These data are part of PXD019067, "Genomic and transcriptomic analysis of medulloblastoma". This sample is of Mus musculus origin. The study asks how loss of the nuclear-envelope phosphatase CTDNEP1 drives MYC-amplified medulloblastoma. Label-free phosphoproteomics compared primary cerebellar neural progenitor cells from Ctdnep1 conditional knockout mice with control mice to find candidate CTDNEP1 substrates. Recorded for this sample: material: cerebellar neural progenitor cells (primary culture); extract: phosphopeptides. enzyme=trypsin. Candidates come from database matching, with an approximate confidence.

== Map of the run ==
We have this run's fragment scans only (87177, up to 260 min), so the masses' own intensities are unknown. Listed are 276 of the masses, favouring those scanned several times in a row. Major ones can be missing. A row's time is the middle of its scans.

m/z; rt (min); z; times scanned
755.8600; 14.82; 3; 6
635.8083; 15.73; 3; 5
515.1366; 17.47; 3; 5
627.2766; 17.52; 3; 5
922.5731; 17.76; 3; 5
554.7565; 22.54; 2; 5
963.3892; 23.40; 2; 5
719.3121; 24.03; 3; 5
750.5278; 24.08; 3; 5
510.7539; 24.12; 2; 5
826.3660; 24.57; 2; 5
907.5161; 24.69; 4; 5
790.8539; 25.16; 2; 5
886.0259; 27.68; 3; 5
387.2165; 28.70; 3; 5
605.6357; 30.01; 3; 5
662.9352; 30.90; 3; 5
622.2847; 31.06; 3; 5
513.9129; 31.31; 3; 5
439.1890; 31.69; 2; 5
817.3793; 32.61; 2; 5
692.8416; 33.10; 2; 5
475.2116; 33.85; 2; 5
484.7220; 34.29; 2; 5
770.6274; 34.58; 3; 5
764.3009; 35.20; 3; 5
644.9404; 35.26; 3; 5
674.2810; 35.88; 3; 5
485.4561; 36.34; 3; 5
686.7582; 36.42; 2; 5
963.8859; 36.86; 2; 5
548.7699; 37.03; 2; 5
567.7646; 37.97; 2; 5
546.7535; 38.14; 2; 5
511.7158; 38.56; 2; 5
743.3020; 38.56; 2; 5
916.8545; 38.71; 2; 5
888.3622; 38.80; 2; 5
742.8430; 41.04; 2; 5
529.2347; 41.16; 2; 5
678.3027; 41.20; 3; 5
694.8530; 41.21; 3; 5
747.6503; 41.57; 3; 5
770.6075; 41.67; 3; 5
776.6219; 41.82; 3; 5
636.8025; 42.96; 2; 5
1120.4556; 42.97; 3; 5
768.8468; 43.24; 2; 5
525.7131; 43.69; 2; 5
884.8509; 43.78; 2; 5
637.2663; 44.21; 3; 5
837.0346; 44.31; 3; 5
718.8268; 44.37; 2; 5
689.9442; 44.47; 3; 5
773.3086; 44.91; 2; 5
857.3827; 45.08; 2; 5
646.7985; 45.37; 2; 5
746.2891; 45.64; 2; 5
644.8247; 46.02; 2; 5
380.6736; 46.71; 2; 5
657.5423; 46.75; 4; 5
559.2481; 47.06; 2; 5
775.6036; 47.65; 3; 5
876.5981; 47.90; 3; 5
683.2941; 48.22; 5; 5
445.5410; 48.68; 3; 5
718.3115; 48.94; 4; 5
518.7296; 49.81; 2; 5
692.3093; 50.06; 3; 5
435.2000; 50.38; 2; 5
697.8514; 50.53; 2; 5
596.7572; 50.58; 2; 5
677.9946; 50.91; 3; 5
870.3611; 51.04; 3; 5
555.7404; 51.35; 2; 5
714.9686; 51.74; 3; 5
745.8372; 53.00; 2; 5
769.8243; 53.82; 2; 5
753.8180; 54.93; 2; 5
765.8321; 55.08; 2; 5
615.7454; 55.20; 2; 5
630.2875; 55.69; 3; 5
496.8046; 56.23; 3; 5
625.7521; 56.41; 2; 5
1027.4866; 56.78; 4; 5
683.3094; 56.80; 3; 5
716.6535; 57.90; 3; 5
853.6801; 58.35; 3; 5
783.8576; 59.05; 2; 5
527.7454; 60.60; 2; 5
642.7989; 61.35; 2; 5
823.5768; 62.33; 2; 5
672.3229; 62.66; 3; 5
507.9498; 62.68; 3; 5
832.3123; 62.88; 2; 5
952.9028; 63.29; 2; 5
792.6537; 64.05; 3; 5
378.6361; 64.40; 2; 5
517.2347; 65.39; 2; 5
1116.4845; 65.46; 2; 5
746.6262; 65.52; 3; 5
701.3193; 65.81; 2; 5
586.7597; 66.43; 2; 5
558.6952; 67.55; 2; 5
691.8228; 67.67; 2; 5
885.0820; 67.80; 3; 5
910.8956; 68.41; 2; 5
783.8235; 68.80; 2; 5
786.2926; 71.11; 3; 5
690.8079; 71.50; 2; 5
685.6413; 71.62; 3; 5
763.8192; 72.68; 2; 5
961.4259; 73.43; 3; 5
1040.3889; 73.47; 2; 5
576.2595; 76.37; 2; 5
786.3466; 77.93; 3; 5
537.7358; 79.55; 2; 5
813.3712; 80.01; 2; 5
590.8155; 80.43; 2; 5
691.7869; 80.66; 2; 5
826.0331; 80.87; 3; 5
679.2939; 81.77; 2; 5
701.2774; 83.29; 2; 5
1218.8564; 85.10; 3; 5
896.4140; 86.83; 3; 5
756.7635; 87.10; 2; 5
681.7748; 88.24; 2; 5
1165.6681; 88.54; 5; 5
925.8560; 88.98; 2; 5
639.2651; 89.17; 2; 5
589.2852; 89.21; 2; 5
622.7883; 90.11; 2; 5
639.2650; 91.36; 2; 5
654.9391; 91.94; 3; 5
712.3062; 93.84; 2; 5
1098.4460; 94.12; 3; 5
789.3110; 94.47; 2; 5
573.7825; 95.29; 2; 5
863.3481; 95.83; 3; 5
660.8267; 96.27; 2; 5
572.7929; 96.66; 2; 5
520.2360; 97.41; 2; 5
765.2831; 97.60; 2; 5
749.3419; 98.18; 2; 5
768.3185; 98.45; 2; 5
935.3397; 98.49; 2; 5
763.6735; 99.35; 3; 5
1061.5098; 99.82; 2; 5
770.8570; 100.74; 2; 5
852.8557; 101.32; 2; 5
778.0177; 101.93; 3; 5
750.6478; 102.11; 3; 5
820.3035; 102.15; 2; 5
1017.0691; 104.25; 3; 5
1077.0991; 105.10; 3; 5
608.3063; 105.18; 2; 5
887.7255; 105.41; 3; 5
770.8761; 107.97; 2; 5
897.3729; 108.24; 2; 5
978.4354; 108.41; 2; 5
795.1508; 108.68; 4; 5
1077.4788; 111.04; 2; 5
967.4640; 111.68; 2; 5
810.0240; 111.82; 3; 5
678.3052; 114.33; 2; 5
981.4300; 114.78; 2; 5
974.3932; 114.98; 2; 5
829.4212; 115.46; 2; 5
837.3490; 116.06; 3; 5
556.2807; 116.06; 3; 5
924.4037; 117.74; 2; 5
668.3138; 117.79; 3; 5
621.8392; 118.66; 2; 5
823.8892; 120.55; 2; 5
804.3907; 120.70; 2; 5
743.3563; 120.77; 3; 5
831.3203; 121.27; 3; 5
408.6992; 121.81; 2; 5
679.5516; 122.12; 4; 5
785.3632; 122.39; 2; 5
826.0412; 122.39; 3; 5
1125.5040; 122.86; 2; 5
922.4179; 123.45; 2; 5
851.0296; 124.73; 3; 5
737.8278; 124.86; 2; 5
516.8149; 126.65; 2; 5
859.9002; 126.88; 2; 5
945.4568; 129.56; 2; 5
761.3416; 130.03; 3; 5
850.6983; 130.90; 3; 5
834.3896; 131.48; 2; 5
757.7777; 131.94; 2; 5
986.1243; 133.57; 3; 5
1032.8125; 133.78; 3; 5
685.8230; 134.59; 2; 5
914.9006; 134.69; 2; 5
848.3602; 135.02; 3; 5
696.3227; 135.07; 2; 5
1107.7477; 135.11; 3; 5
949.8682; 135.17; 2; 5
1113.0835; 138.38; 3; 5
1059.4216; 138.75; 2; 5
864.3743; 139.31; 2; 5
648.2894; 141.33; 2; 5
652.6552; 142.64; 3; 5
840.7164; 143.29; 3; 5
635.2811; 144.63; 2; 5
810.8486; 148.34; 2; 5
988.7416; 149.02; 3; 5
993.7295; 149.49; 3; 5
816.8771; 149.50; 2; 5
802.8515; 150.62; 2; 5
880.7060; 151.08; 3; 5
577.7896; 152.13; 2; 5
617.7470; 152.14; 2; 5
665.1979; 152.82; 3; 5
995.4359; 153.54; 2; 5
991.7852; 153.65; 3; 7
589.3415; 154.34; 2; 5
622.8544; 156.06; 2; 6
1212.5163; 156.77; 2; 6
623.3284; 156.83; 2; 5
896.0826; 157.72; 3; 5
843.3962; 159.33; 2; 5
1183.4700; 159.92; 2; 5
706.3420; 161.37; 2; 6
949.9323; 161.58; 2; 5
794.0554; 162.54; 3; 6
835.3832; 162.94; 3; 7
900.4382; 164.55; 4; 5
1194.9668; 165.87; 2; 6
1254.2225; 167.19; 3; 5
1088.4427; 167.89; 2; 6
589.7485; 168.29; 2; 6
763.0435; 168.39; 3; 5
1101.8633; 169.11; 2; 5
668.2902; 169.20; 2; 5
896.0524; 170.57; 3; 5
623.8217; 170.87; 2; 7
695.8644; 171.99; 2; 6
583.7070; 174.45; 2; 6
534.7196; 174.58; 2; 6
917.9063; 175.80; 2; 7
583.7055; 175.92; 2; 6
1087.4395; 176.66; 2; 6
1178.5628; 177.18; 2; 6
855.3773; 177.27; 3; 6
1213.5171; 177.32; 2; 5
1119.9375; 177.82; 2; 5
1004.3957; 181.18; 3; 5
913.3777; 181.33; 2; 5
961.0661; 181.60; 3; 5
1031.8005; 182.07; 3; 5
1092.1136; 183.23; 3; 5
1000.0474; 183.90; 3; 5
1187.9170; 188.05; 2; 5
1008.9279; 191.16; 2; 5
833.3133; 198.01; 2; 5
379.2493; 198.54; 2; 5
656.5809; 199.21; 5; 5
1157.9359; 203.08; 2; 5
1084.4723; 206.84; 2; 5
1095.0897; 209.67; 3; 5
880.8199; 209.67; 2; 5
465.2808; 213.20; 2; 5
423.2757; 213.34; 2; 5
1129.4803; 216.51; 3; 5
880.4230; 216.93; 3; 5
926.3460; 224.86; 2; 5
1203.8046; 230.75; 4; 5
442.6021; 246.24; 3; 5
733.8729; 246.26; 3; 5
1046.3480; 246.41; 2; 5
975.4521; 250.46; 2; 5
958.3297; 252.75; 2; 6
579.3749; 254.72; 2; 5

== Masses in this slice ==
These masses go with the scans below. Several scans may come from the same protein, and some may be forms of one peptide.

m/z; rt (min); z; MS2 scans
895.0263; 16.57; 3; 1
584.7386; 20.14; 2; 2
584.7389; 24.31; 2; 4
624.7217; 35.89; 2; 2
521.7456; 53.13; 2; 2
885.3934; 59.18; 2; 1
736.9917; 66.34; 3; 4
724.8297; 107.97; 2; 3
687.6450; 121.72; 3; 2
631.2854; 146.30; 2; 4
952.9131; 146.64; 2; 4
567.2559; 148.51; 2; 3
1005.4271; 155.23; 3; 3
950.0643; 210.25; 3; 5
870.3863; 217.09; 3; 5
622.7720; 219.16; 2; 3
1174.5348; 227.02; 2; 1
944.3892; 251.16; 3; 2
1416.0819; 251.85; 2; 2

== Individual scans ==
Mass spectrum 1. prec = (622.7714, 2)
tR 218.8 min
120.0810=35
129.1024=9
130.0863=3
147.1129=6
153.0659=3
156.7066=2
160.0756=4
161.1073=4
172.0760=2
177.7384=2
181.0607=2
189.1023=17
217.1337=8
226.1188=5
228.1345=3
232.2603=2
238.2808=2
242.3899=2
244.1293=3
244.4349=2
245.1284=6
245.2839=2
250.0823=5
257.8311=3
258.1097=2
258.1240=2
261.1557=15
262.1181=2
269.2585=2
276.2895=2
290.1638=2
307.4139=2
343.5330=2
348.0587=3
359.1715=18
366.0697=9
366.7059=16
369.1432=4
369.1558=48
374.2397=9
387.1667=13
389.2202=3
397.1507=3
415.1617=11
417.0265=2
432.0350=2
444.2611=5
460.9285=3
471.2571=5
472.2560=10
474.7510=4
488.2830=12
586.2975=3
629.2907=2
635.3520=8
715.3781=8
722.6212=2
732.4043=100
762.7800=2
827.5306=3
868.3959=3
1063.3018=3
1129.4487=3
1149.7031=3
Fragment ions: 147.1129 y1, 261.1557 y2, 374.2397 y3, 488.2830 y4, 635.3520 y5, 732.4043 y6, 366.7059 y6++, 366.0697 b3, 129.1024 y1-H2O, 130.0863 y1-NH3, 244.1293 y2-NH3, 471.2571 y4-NH3, 715.3781 y6-NH3, 474.7510 y8-H3PO4++, 181.0607 b2-H2O, 348.0587 b3-H2O, 415.1617 b4-H3PO4, 217.1337 int(FP-CO), 228.1345 int(NL), 245.1284 int(FP), 262.1181 int(FN), 359.1715 int(PFN), 472.2560 int(PFNL), 586.2975 int(PFNLN), 120.0810 imm F
Best match: [Gln->pyro-Glu]-QSS[Phospho]FPFNLNK - 0.70 or [Gln->pyro-Glu]-QS[Phospho]SFPFNLNK - 0.30
Same sequence; the site is what is uncertain.
Source protein: Serine/threonine-protein phosphatase 2A 56 kDa regulatory subunit (Ppp2r5d, Q7TNL5)

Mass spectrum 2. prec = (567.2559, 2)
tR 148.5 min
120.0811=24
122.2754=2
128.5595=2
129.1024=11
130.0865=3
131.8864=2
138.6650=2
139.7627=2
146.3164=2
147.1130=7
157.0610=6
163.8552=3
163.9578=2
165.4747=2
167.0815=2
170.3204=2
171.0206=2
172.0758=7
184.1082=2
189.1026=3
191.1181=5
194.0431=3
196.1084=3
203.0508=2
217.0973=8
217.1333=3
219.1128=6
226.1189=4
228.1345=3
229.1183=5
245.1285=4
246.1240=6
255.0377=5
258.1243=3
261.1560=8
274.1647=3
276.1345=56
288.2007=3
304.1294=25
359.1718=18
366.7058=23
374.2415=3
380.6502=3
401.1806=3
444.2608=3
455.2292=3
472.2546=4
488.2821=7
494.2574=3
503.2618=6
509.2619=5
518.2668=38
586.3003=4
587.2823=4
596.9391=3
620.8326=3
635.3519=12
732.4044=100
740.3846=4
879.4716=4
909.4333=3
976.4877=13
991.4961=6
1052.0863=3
Fragment ions: 147.1130 y1, 261.1560 y2, 374.2415 y3, 488.2821 y4, 635.3519 y5, 732.4044 y6, 366.7058 y6++, 879.4716 y7, 255.0377 b2, 129.1024 y1-H2O, 130.0865 y1-NH3, 157.0610 b2-H3PO4, 304.1294 b3-H3PO4, 401.1806 b4-H3PO4, 518.2668 p-H3PO4++, 217.1333 int(FP-CO), 228.1345 int(NL), 245.1285 int(FP), 359.1718 int(PFN), 472.2546 int(PFNL), 586.3003 int(PFNLN), 120.0811 imm F
Best match: SS[Phospho]FPFNLNK - 0.60 or S[Phospho]SFPFNLNK - 0.40
Same sequence; the site is what is uncertain.
Source protein: Serine/threonine-protein phosphatase 2A 56 kDa regulatory subunit (Ppp2r5d, Q7TNL5)

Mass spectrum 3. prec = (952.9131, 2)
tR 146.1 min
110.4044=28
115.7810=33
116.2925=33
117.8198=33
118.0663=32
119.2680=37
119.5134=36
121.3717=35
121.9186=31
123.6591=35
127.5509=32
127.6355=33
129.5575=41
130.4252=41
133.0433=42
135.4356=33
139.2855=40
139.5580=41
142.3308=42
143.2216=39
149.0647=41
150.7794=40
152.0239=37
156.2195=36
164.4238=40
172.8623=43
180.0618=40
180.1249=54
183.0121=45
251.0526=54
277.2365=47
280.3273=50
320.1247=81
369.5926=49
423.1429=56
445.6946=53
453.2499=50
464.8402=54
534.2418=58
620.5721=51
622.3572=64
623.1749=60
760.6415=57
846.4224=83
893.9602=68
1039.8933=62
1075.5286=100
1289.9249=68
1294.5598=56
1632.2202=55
Fragment ions: 534.2418 y4, 846.4224 y7, 1075.5286 y9, 320.1247 b3-H3PO4
Best match: S[Phospho]YSSPDITQALQEEEK - 0.70 or SYS[Phospho]SPDITQALQEEEK - 0.10 or SYSS[Phospho]PDITQALQEEEK - 0.05
Same sequence; the site is what is uncertain.
Source protein: Ubiquitin carboxyl-terminal hydrolase 8 (Usp8, Q80U87)

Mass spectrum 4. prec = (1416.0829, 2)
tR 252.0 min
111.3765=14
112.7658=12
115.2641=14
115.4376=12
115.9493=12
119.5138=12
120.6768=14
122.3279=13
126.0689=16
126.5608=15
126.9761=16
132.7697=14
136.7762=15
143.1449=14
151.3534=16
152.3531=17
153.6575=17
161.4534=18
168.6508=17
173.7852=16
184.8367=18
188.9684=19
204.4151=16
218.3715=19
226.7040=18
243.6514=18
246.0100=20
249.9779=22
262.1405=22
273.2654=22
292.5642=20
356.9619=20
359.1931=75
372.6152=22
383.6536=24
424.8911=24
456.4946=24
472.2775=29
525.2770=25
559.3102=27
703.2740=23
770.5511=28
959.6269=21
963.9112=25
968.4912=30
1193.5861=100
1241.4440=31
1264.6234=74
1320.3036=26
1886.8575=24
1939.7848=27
Fragment ions: 262.1405 y2, 359.1931 y3, 472.2775 y4, 559.3102 y5, 1193.5861 y10, 1264.6234 y11, 1241.4440 b11-H3PO4
Best match: [Gln->pyro-Glu]-QITQEDDDS[Phospho]DEEVAPENFFSLPDK - 0.55 or [Gln->pyro-Glu]-QIT[Phospho]QEDDDSDEEVAPENFFSLPDK - 0.35
Same sequence; the site is what is uncertain.
Source protein: Papillary Renal Cell carcinoma (Translocation-associated) (Prcc, Q9EQC8)

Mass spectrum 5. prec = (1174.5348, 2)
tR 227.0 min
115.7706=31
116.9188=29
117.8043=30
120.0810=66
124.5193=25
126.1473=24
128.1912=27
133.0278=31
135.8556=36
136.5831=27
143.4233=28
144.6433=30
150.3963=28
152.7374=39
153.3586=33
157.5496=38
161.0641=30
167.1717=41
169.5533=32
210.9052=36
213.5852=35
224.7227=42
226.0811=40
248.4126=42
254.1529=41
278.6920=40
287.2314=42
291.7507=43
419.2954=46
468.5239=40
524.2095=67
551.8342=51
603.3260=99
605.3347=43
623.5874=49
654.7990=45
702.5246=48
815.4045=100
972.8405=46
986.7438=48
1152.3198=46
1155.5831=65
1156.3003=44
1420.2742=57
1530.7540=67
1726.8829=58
Fragment ions: 603.3260 y5, 815.4045 y7, 1155.5831 y11, 1530.7540 y14, 1726.8829 y16, 524.2095 b5-H3PO4, 120.0810 imm F
Best match: DS[Phospho]PQNPVDFISGPVPDSPFPR - 0.90
Source protein: Ubiquitin carboxyl-terminal hydrolase 10 (Usp10, P52479)

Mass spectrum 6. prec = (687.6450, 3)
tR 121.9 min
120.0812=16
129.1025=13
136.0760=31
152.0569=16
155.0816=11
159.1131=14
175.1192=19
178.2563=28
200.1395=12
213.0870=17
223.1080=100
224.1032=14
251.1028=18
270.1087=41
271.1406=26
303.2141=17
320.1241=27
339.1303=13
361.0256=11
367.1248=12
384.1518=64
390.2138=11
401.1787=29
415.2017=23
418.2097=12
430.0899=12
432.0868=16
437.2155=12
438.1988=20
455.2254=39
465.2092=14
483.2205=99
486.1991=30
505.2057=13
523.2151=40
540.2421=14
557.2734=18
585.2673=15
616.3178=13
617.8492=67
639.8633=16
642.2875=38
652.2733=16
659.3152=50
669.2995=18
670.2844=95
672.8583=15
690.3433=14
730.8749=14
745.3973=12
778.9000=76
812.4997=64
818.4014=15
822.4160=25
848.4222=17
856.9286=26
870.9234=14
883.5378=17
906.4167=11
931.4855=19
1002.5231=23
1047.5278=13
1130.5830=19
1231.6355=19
Fragment ions: 175.1192 y1, 303.2141 y2, 690.3433 y5, 818.4014 y6, 931.4855 y7, 1002.5231 y8, 1130.5830 y9, 1231.6355 y10, 616.3178 y10++, 672.8583 y11++, 778.9000 y13++, 822.4160 y14++, 251.1028 b2, 856.9286 y15-H3PO4++, 320.1241 b3-H3PO4, 223.1080 a2, 136.0760 imm Y
Best match: SYS[Phospho]SPDITQALQEEEKR - 0.80 or SYSS[Phospho]PDITQALQEEEKR - 0.15
Same sequence; the site is what is uncertain.
Source protein: Ubiquitin carboxyl-terminal hydrolase 8 (Usp8, Q80U87)

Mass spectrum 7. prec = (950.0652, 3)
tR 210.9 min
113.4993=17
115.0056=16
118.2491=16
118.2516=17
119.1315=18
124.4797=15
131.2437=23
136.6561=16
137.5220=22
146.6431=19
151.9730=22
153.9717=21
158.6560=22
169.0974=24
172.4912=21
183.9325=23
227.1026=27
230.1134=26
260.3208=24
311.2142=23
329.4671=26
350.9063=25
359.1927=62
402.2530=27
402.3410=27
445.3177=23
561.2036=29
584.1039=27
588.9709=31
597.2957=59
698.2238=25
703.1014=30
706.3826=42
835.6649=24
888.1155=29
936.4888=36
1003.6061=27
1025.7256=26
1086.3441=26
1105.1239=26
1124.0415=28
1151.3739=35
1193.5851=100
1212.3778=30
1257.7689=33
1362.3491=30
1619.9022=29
Fragment ions: 359.1927 y3, 706.3826 y6, 1193.5851 y10, 597.2957 y10++
Best match: QITQEDDDS[Phospho]DEEVAPENFFSLPDK - 0.30 or QIT[Phospho]QEDDDSDEEVAPENFFSLPDK - 0.25
Same sequence; the site is what is uncertain.
Source protein: Papillary Renal Cell carcinoma (Translocation-associated) (Prcc, Q9EQC8), if the peptide is right

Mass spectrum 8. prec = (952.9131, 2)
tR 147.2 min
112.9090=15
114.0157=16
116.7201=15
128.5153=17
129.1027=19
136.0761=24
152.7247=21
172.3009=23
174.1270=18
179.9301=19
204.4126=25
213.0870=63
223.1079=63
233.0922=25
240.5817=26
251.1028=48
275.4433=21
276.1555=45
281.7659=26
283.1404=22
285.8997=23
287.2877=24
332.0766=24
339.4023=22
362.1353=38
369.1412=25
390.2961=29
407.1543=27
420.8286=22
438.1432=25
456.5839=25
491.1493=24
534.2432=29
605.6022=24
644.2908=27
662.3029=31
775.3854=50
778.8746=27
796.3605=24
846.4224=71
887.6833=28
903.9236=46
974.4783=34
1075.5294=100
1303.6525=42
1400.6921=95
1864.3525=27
Fragment ions: 276.1555 y2, 534.2432 y4, 662.3029 y5, 775.3854 y6, 846.4224 y7, 974.4783 y8, 1075.5294 y9, 1303.6525 y11, 1400.6921 y12, 251.1028 b2, 129.1027 y1-H2O, 644.2908 y5-H2O, 778.8746 y14-H3PO4++, 233.0922 b2-H2O, 407.1543 b4-H3PO4, 223.1079 a2, 903.9236 p-H3PO4++, 213.0870 int(PD), 136.0761 imm Y
Best match: SYSS[Phospho]PDITQALQEEEK - 0.75 or SYS[Phospho]SPDITQALQEEEK - 0.20
Same sequence; the site is what is uncertain.
Source protein: Ubiquitin carboxyl-terminal hydrolase 8 (Usp8, Q80U87)

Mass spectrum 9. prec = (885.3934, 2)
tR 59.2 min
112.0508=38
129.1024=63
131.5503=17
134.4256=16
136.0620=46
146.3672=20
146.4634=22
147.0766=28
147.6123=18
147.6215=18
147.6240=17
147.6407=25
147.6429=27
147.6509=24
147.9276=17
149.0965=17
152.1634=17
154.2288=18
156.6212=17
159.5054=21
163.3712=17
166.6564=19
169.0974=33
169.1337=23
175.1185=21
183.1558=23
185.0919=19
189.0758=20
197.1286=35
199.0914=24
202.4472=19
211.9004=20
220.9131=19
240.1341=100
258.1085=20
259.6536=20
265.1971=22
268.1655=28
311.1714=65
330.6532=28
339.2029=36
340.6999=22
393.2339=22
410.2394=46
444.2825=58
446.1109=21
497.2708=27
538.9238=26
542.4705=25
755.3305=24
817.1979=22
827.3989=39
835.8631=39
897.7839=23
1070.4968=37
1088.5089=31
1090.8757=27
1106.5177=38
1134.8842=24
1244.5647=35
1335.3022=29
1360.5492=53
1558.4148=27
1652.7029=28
Fragment ions: 444.2825 y4, 1106.5177 y11, 1360.5492 y13, 835.8631 y17++, 197.1286 b2, 268.1655 b3, 339.2029 b4, 410.2394 b5, 497.2708 b6, 129.1024 y1-H2O, 1088.5089 y11-H2O, 1652.7029 y17-H2O, 169.1337 a2, 240.1341 int(PAA), 311.1714 int(PAAA)
Best match: VPAAASS[Phospho]PSC[Carbamidomethyl]SGSSPSLK - 0.70 or VPAAASSPSC[Carbamidomethyl]SGSS[Phospho]PSLK - 0.15
Same sequence; the site is what is uncertain.
Source protein: Glutamine and serine-rich protein 1 (Qser1, A0A338P6K9)

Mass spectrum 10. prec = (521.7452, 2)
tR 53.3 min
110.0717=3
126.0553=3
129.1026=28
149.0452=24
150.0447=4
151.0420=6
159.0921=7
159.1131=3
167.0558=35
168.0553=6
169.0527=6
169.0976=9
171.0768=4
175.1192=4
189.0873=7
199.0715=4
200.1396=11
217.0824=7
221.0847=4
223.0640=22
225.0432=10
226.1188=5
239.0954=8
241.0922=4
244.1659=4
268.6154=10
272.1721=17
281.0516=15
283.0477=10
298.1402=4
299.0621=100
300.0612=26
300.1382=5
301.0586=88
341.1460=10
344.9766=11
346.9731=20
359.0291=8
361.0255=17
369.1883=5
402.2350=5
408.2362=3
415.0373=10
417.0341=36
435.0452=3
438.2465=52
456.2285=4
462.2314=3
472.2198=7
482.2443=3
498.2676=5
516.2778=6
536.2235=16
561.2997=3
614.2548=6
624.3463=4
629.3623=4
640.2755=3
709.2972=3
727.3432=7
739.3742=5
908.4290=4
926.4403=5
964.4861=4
Fragment ions: 614.2548 y5, 727.3432 y6, 217.0824 b2, 129.1026 y1-H2O, 402.2350 y4-H3PO4, 516.2778 y5-H3PO4, 629.3623 y6-H3PO4, 408.2362 y8-H3PO4++, 199.0715 b2-H2O, 298.1402 b3-H2O, 189.0873 a2
Best match: ESVLNSS[Phospho]VK - 0.50 or ESVLNS[Phospho]SVK - 0.40
Same sequence; the site is what is uncertain.
Source protein: CAP-Gly domain-containing linker protein 2 (Clip2, Q9Z0H8)

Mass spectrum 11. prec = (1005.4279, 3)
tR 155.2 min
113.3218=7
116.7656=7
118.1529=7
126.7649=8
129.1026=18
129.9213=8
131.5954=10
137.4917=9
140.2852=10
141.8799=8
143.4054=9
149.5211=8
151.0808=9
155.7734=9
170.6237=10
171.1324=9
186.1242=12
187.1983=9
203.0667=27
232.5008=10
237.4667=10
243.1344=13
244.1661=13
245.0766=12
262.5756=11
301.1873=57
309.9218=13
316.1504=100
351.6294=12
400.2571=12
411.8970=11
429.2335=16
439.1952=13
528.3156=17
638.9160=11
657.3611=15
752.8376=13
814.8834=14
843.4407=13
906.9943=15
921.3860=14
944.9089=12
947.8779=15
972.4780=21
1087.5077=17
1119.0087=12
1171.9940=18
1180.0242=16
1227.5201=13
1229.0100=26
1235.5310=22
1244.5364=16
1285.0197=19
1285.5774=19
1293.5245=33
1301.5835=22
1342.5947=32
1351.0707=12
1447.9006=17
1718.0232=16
Fragment ions: 244.1661 y2, 301.1873 y3, 400.2571 y4, 528.3156 y5, 657.3611 y6, 843.4407 y7, 972.4780 y8, 1087.5077 y9, 921.3860 y16++, 1229.0100 y21++, 1293.5245 y22++, 203.0667 b2, 316.1504 b3, 429.2335 b4, 129.1026 y1-H2O, 1285.5774 y11-H3PO4, 1342.5947 y12-H3PO4, 814.8834 y15-H3PO4++, 1180.0242 y21-H3PO4++, 1244.5364 y22-H3PO4++, 1285.0197 y22-NH3++, 186.1242 int(GK), 243.1344 int(IE), 245.0766 int(ED)
Best match: SDLIEDEELEDTGKGS[Phospho]EDEWEQVGPK - 0.95
Source protein: Ubiquitin carboxyl-terminal hydrolase 10 (Usp10, P52479)

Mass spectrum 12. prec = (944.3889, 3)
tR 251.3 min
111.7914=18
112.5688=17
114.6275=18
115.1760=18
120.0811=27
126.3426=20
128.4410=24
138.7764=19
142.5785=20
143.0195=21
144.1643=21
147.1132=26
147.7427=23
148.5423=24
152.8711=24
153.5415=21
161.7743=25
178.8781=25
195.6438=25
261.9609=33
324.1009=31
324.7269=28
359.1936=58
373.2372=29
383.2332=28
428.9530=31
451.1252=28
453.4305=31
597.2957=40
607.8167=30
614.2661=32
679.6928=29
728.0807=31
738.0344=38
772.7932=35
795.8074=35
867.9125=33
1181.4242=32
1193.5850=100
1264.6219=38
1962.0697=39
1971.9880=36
Fragment ions: 147.1132 y1, 359.1936 y3, 1193.5850 y10, 597.2957 y10++, 1264.6219 y11, 120.0811 imm F
Best match: [Gln->pyro-Glu]-QITQEDDDS[Phospho]DEEVAPENFFSLPDK - 0.40 or [Gln->pyro-Glu]-QIT[Phospho]QEDDDSDEEVAPENFFSLPDK - 0.15
Same sequence; the site is what is uncertain.
Source protein: Papillary Renal Cell carcinoma (Translocation-associated) (Prcc, Q9EQC8), if the peptide is right

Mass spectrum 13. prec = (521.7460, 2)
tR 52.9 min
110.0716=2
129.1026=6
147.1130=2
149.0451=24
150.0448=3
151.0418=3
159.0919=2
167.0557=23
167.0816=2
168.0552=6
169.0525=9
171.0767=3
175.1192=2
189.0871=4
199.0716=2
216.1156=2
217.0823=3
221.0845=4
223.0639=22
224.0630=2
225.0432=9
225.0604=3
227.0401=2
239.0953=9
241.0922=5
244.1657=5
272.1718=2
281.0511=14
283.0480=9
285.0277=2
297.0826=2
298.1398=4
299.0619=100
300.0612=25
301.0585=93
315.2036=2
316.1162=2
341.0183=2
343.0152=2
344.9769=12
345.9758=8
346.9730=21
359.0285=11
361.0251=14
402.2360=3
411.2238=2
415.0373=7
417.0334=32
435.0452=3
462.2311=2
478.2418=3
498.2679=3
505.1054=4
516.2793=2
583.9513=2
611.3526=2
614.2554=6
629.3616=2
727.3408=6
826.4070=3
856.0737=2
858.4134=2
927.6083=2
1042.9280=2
Fragment ions: 147.1130 y1, 614.2554 y5, 727.3408 y6, 826.4070 y7, 217.0823 b2, 129.1026 y1-H2O, 315.2036 y3-H3PO4, 402.2360 y4-H3PO4, 516.2793 y5-H3PO4, 629.3616 y6-H3PO4, 199.0716 b2-H2O, 298.1398 b3-H2O, 411.2238 b4-H2O, 189.0871 a2
Best match: ESVLNSS[Phospho]VK - 0.75 or ESVLNS[Phospho]SVK - 0.15
Same sequence; the site is what is uncertain.
Source protein: CAP-Gly domain-containing linker protein 2 (Clip2, Q9Z0H8)

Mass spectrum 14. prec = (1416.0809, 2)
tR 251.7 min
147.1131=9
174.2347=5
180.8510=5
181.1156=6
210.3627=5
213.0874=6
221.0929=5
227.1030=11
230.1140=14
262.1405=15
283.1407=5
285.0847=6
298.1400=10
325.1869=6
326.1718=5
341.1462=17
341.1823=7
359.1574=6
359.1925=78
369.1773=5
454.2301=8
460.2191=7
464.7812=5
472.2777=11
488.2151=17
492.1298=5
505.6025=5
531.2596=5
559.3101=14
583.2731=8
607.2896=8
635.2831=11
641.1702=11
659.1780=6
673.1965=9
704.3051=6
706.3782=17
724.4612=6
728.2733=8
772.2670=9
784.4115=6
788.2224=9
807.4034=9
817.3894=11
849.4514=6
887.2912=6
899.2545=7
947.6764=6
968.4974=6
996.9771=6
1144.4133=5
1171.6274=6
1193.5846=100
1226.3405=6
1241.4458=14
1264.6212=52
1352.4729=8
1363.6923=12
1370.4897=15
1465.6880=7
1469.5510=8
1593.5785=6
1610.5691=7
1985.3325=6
Fragment ions: 147.1131 y1, 262.1405 y2, 359.1925 y3, 472.2777 y4, 559.3101 y5, 706.3782 y6, 1193.5846 y10, 1264.6212 y11, 1363.6923 y12, 326.1718 b3, 454.2301 b4, 583.2731 b5, 341.1823 y3-H2O, 1241.4458 b11-H3PO4, 1370.4897 b12-H3PO4, 1469.5510 b13-H3PO4, 213.0874 int(PD), 227.1030 int(PE), 230.1140 int(TQ), 298.1400 int(APE), 341.1462 int(PEN), 359.1574 int(TQE), 488.2151 int(PENF), 635.2831 int(PENFF)
Best match: [Gln->pyro-Glu]-QITQEDDDS[Phospho]DEEVAPENFFSLPDK - 0.99
Source protein: Papillary Renal Cell carcinoma (Translocation-associated) (Prcc, Q9EQC8)

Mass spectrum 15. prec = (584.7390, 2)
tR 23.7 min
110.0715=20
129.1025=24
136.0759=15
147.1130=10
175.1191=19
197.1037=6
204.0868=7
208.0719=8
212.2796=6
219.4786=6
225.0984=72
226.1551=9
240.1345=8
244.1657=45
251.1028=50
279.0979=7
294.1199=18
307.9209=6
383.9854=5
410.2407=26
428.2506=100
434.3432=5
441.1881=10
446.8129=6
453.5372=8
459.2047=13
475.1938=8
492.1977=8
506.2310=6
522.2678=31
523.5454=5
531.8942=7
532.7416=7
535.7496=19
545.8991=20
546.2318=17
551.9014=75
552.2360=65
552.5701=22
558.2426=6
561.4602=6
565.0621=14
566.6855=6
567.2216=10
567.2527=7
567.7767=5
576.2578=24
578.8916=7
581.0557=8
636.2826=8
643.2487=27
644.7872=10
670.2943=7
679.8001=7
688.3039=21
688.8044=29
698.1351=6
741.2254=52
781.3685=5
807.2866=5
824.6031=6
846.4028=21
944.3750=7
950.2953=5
Fragment ions: 147.1130 y1, 244.1657 y2, 428.2506 y4, 944.3750 y8, 225.0984 b2, 741.2254 b6, 129.1025 y1-H2O, 226.1551 y2-H2O, 410.2407 y4-H2O, 846.4028 y8-H3PO4, 294.1199 b3-H3PO4, 441.1881 b4-H3PO4, 643.2487 b6-H3PO4, 197.1037 a2, 535.7496 p-H3PO4++, 110.0715 imm H
Best match: SHS[Phospho]FSDPSPK - 0.75 or SHSFS[Phospho]DPSPK - 0.25
Same sequence; the site is what is uncertain.
Source protein: Mitogen-activated protein kinase kinase kinase kinase 4 (Map4k4, P97820)

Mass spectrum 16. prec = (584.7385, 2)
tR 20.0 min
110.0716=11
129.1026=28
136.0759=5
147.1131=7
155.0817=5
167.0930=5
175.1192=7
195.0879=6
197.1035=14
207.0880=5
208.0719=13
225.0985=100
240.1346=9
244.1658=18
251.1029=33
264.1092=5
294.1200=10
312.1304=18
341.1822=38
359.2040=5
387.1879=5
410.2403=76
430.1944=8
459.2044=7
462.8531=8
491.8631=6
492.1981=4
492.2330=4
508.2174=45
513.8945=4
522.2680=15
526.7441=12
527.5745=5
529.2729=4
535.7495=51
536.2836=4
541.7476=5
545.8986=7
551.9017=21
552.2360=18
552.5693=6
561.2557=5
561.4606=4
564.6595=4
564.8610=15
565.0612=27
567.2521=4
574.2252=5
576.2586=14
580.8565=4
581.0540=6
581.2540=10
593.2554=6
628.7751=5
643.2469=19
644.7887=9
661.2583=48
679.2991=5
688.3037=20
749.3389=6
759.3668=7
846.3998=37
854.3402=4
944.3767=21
Fragment ions: 147.1131 y1, 244.1658 y2, 508.2174 y4, 944.3767 y8, 225.0985 b2, 312.1304 b3, 661.2583 b6, 129.1026 y1-H2O, 410.2403 y4-H3PO4, 759.3668 y7-H3PO4, 846.3998 y8-H3PO4, 492.2330 y9-H3PO4++, 207.0880 b2-H2O, 294.1200 b3-H2O, 643.2469 b6-H2O, 197.1035 a2, 535.7495 p-H3PO4++, 110.0716 imm H
Best match: SHSFSDPS[Phospho]PK - 0.99
Source protein: Mitogen-activated protein kinase kinase kinase kinase 4 (Map4k4, P97820)

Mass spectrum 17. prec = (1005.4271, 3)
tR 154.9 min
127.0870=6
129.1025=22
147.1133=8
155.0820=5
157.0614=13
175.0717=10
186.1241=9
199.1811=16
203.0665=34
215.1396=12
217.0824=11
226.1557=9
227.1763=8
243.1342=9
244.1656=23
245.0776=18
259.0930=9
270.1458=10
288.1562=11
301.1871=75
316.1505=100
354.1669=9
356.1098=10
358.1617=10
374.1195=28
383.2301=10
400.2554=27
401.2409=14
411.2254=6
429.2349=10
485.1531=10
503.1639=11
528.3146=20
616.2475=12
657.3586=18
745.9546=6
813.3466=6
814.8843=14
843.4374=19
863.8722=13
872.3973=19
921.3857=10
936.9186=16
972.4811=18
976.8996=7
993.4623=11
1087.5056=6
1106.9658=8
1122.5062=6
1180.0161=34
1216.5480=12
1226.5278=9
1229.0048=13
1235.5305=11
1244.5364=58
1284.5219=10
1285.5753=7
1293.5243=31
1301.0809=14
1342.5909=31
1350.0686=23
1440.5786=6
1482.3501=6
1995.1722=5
Same precursor as scan 11 and at about the same time. Shared peaks include that scan's y5, y6, y7, y8, y9, y16++, y21++ and y22++.
Fragment ions: 147.1133 y1, 244.1656 y2, 301.1871 y3, 400.2554 y4, 528.3146 y5, 657.3586 y6, 843.4374 y7, 972.4811 y8, 1087.5056 y9, 1216.5480 y10, 1440.5786 y12, 813.3466 y14++, 863.8722 y15++, 921.3857 y16++, 1106.9658 y19++, 1229.0048 y21++, 1293.5243 y22++, 1350.0686 y23++, 203.0665 b2, 316.1505 b3, 429.2349 b4, 129.1025 y1-H2O, 226.1557 y2-H2O, 383.2301 y4-NH3, 1285.5753 y11-H3PO4, 1342.5909 y12-H3PO4, 814.8843 y15-H3PO4++, 872.3973 y16-H3PO4++, 936.9186 y17-H3PO4++, 976.8996 y17-H2O++, 993.4623 y18-H3PO4++, 1122.5062 y20-H3PO4++, 1180.0161 y21-H3PO4++, 1244.5364 y22-H3PO4++, 1284.5219 y22-H2O++, 1301.0809 y23-H3PO4++, 411.2254 b4-H2O, 175.0717 a2, 288.1562 a3, 401.2409 a4, 127.0870 int(GP-CO), 155.0820 int(GP), 186.1241 int(GK), 199.1811 int(LI-CO), 215.1396 int(IE-CO), 217.0824 int(DT), 227.1763 int(LI), 243.1342 int(IE), 245.0776 int(ED), 259.0930 int(EE), 356.1098 int(EDE-H2O), 358.1617 int(IED), 374.1195 int(EDE), 503.1639 int(EDEE)
Best match: SDLIEDEELEDTGKGS[Phospho]EDEWEQVGPK - 0.99
Source protein: Ubiquitin carboxyl-terminal hydrolase 10 (Usp10, P52479)

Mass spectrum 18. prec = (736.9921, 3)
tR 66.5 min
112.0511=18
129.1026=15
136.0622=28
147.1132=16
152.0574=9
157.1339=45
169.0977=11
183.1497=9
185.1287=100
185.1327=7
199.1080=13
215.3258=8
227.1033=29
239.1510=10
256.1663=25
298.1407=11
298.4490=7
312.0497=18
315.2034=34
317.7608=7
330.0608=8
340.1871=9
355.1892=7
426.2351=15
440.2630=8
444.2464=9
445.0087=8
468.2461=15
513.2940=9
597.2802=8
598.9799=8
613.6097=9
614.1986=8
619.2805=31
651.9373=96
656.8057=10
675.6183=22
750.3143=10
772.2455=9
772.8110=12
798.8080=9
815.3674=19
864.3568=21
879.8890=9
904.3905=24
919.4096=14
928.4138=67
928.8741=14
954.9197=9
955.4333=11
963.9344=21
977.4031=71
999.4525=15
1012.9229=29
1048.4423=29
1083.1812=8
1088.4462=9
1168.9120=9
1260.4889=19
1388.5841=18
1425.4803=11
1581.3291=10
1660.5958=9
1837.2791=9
Fragment ions: 147.1132 y1, 315.2034 y3, 444.2464 y4, 904.3905 y8, 864.3568 y15++, 928.8741 y16++, 977.4031 y17++, 651.9373 y17+++, 1012.9229 y18++, 675.6183 y18+++, 1048.4423 y19++, 185.1287 b2, 256.1663 b3, 129.1026 y1-H2O, 426.2351 y4-H2O, 1088.4462 y10-H3PO4, 1260.4889 y12-H3PO4, 1388.5841 y13-H3PO4, 798.8080 y14-H2O++, 815.3674 y15-H3PO4++, 879.8890 y16-H3PO4++, 928.4138 y17-H3PO4++, 963.9344 y18-H3PO4++, 999.4525 y19-H3PO4++, 157.1339 a2, 169.0977 int(AP), 199.1080 int(PE-CO), 227.1033 int(PE), 298.1407 int(APE), 340.1871 int(PEL), 468.2461 int(PELQ)
Best match: IAAPELQKGDS[Phospho]DSEEDEPAK - 0.95
Source protein: Papillary Renal Cell carcinoma (Translocation-associated) (Prcc, Q9EQC8)

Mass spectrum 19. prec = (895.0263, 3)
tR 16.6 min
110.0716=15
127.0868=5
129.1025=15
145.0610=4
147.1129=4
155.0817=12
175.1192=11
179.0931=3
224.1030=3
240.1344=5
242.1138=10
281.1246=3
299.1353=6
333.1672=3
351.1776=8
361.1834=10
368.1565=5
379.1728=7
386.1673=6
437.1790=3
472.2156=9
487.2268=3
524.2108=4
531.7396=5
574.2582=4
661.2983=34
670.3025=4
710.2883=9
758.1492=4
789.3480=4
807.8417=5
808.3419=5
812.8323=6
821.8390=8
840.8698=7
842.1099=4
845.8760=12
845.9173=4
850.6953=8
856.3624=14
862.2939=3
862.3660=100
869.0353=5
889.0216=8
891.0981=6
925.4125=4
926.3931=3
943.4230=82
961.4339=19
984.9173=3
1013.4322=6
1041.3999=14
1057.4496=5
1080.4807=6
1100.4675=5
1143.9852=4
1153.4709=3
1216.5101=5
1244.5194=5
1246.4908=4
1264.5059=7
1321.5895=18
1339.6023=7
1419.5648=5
Fragment ions: 175.1192 y1, 361.1834 y3, 1041.3999 y10, 1419.5648 y14, 710.2883 y14++, 155.0817 b2, 242.1138 b3, 299.1353 b4, 386.1673 b5, 1264.5059 b15, 821.8390 b19++, 487.2268 y5-H3PO4, 574.2582 y6-H3PO4, 789.3480 y8-H3PO4, 943.4230 y10-H3PO4, 472.2156 y10-H3PO4++, 1080.4807 y11-H3PO4, 1321.5895 y14-H3PO4, 661.2983 y14-H3PO4++, 840.8698 y18-H3PO4++, 984.9173 y21-H3PO4++, 1013.4322 y22-H3PO4++, 1100.4675 y24-H3PO4++, 1143.9852 y25-H3PO4++, 1244.5194 y28-H3PO4++, 224.1030 b3-H2O, 281.1246 b4-H2O, 368.1565 b5-H2O, 1246.4908 b15-H2O, 812.8323 b19-H2O++, 127.0868 a2, 862.3660 p-H3PO4+++, 889.0216 p-H2O+++, 145.0610 int(GS), 379.1728 int(PGSH), 110.0716 imm H
Best match: PGSGSSSGSSNSGSQPGSHPGSQSGS[Phospho]GER - 0.70 or PGSGSSSGSSNSGSQPGSHPGSQS[Phospho]GSGER - 0.25
Same sequence; the site is what is uncertain.
Source protein: Mitogen-activated protein kinase kinase kinase kinase 4 (Map4k4, P97820)

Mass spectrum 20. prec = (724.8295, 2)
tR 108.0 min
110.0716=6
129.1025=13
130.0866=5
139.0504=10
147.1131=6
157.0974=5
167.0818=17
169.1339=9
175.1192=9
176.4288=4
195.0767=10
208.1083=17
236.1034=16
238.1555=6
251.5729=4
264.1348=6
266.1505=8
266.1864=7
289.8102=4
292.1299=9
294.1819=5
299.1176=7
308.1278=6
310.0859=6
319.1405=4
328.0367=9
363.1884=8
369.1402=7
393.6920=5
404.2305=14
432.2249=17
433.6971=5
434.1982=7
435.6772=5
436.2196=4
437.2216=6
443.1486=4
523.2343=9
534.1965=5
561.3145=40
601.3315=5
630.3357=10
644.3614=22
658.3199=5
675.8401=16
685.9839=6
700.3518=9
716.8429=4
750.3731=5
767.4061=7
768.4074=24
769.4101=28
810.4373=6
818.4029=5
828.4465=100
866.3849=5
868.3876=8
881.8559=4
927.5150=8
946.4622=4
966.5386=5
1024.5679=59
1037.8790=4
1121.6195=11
Fragment ions: 147.1131 y1, 363.1884 y3, 644.3614 y6, 828.4465 y8, 927.5150 y9, 1024.5679 y10, 1121.6195 y11, 561.3145 y11++, 328.0367 b2, 129.1025 y1-H2O, 130.0866 y1-NH3, 810.4373 y8-H2O, 523.2343 b5-H3PO4, 675.8401 p-H3PO4++, 294.1819 int(PPV)
Best match: C[Carbamidomethyl]S[Phospho]PPVPSPLASEK - 0.99
Source protein: Ubiquitin carboxyl-terminal hydrolase 10 (Usp10, P52479)

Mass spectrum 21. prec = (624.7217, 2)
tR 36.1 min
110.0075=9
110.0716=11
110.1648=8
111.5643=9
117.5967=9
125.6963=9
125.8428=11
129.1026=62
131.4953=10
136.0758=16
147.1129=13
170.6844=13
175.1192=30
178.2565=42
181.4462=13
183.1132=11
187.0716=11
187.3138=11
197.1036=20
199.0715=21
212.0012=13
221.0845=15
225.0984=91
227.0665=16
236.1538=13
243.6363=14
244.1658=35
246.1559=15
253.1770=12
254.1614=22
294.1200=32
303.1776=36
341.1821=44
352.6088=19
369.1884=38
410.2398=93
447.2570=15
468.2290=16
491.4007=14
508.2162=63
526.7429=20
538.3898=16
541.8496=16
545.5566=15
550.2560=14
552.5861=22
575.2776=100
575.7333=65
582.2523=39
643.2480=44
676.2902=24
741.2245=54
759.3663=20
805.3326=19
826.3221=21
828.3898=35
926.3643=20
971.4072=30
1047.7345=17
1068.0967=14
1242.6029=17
Relative to scan 16, the neutral mass is about 79.97 Da heavier. The peaks in common include scan 16's b2, y1, y2 and y4. Moved by the same mass: scan 16's b6 to 741.2245.
Fragment ions: 147.1129 y1, 244.1658 y2, 508.2162 y4, 225.0984 b2, 741.2245 b6, 129.1026 y1-H2O, 410.2398 y4-H3PO4, 759.3663 y7-H3PO4, 926.3643 y8-H3PO4, 294.1200 b3-H3PO4, 643.2480 b6-H3PO4, 197.1036 a2, 575.7333 p-H3PO4++, 110.0716 imm H
Best match: SHS[Phospho]FSDPS[Phospho]PK - 0.98
Source protein: Mitogen-activated protein kinase kinase kinase kinase 4 (Map4k4, P97820)

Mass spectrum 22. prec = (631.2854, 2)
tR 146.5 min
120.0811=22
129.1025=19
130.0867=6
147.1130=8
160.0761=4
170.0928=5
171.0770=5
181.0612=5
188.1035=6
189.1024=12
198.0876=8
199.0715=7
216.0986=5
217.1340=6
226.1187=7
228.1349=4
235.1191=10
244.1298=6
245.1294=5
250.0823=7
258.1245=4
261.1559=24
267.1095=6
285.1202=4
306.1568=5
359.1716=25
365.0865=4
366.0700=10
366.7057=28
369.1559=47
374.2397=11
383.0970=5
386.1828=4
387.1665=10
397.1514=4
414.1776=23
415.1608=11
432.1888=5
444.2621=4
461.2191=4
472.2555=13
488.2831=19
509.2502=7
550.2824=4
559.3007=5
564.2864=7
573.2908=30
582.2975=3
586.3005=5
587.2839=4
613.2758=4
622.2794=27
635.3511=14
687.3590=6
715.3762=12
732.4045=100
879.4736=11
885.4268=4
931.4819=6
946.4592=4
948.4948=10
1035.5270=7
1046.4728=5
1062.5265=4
Fragment ions: 147.1130 y1, 261.1559 y2, 374.2397 y3, 488.2831 y4, 635.3511 y5, 732.4045 y6, 366.7057 y6++, 879.4736 y7, 1046.4728 y8, 216.0986 b2, 383.0970 b3, 129.1025 y1-H2O, 130.0867 y1-NH3, 244.1298 y2-NH3, 715.3762 y6-NH3, 948.4948 y8-H3PO4, 1035.5270 y9-H3PO4, 198.0876 b2-H2O, 199.0715 b2-NH3, 285.1202 b3-H3PO4, 365.0865 b3-H2O, 366.0700 b3-NH3, 432.1888 b4-H3PO4, 188.1035 a2, 582.2975 p-H3PO4++, 622.2794 p-H2O++, 217.1340 int(FP-CO), 228.1349 int(NL), 245.1294 int(FP), 359.1716 int(PFN), 472.2555 int(PFNL), 586.3005 int(PFNLN), 120.0811 imm F
Best match: QSS[Phospho]FPFNLNK - 0.99
Source protein: Serine/threonine-protein phosphatase 2A 56 kDa regulatory subunit (Ppp2r5d, Q7TNL5)

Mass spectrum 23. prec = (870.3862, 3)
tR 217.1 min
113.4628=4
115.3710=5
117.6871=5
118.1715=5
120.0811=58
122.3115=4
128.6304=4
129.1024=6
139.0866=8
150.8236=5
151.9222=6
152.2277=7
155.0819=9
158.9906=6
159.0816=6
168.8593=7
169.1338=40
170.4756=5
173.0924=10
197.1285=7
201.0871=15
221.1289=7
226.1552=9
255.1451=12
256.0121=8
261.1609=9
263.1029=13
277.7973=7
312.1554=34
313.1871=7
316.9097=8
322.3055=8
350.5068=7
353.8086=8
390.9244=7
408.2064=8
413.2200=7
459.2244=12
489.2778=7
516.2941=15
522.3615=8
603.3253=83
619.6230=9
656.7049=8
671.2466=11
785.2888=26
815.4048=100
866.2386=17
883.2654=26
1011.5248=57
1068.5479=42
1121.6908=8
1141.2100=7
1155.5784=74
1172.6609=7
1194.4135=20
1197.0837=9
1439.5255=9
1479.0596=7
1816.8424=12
Against scan 5, this peptide measures about 261.08 Da heavier. Shared peaks include scan 5's y5, y7 and y11.
Fragment ions: 516.2941 y4, 603.3253 y5, 815.4048 y7, 408.2064 y7++, 1011.5248 y9, 1068.5479 y10, 1155.5784 y11, 883.2654 b7, 1194.4135 b10, 255.1451 y2-NH3, 671.2466 b6-H3PO4, 785.2888 b7-H3PO4, 866.2386 b7-NH3, 155.0819 int(GP), 169.1338 int(PV-CO), 197.1285 int(PV), 261.1609 int(FI), 263.1029 int(DF), 312.1554 int(PVD), 459.2244 int(PVDF), 120.0811 imm F
Best match: TC[Carbamidomethyl]DS[Phospho]PQNPVDFISGPVPDSPFPR - 0.55 or T[Phospho]C[Carbamidomethyl]DSPQNPVDFISGPVPDSPFPR - 0.30
Same sequence; the site is what is uncertain.
Source protein: Ubiquitin carboxyl-terminal hydrolase 10 (Usp10, P52479)

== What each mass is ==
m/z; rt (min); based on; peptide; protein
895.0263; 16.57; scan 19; PGSGSSSGSSNSGSQPGSHPGSQSGS[Phospho]GER (site uncertain); Map4k4
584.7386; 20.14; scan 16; SHSFSDPS[Phospho]PK; Map4k4
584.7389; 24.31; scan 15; SHS[Phospho]FSDPSPK (site uncertain); Map4k4
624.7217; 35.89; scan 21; SHS[Phospho]FSDPS[Phospho]PK; Map4k4
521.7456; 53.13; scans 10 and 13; ESVLNSS[Phospho]VK (site uncertain); Clip2
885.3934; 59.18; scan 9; VPAAASS[Phospho]PSC[Carbamidomethyl]SGSSPSLK (site uncertain); Qser1
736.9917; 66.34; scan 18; IAAPELQKGDS[Phospho]DSEEDEPAK; Prcc
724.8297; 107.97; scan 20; C[Carbamidomethyl]S[Phospho]PPVPSPLASEK; Usp10
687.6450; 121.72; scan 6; SYS[Phospho]SPDITQALQEEEKR (site uncertain); Usp8
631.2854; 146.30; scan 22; QSS[Phospho]FPFNLNK; Ppp2r5d
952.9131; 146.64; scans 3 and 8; SYSS[Phospho]PDITQALQEEEK (site uncertain); Usp8
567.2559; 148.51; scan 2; SS[Phospho]FPFNLNK (site uncertain); Ppp2r5d
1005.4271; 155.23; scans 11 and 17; SDLIEDEELEDTGKGS[Phospho]EDEWEQVGPK; Usp10
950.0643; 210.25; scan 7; QITQEDDDS[Phospho]DEEVAPENFFSLPDK (only a guess); Prcc, if the peptide is right
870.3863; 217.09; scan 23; TC[Carbamidomethyl]DS[Phospho]PQNPVDFISGPVPDSPFPR (site uncertain); Usp10
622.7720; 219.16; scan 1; [Gln->pyro-Glu]-QSS[Phospho]FPFNLNK (site uncertain); Ppp2r5d
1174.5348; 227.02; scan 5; DS[Phospho]PQNPVDFISGPVPDSPFPR; Usp10
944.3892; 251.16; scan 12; [Gln->pyro-Glu]-QITQEDDDS[Phospho]DEEVAPENFFSLPDK (only a guess); Prcc, if the peptide is right
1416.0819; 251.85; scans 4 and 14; [Gln->pyro-Glu]-QITQEDDDS[Phospho]DEEVAPENFFSLPDK; Prcc

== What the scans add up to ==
- Scans 1, 2 and 22: 2 peptides of Serine/threonine-protein phosphatase 2A 56 kDa regulatory subunit (Ppp2r5d, Q7TNL5). These scans cover residues 80-89 of its 595 residues.
- Scans 3, 6 and 8: 2 peptides of Ubiquitin carboxyl-terminal hydrolase 8 (Usp8, Q80U87). These scans cover residues 678-694 of its 1080 residues.
- Scans 4, 14 and 18: 2 peptides of Papillary Renal Cell carcinoma (Translocation-associated) (Prcc, Q9EQC8). These scans cover residues 147-166 and 259-282 of its 491 residues. Scans 7 and 12 may belong here too.
- Scans 5, 11, 17, 20 and 23: 4 peptides of Ubiquitin carboxyl-terminal hydrolase 10 (Usp10, P52479). These scans cover residues 205-227, 358-370 and 555-580 of its 792 residues.
- Scans 15, 16, 19 and 21: 2 peptides of Mitogen-activated protein kinase kinase kinase kinase 4 (Map4k4, P97820). These scans cover residues 554-563 and 666-694 of its 1233 residues.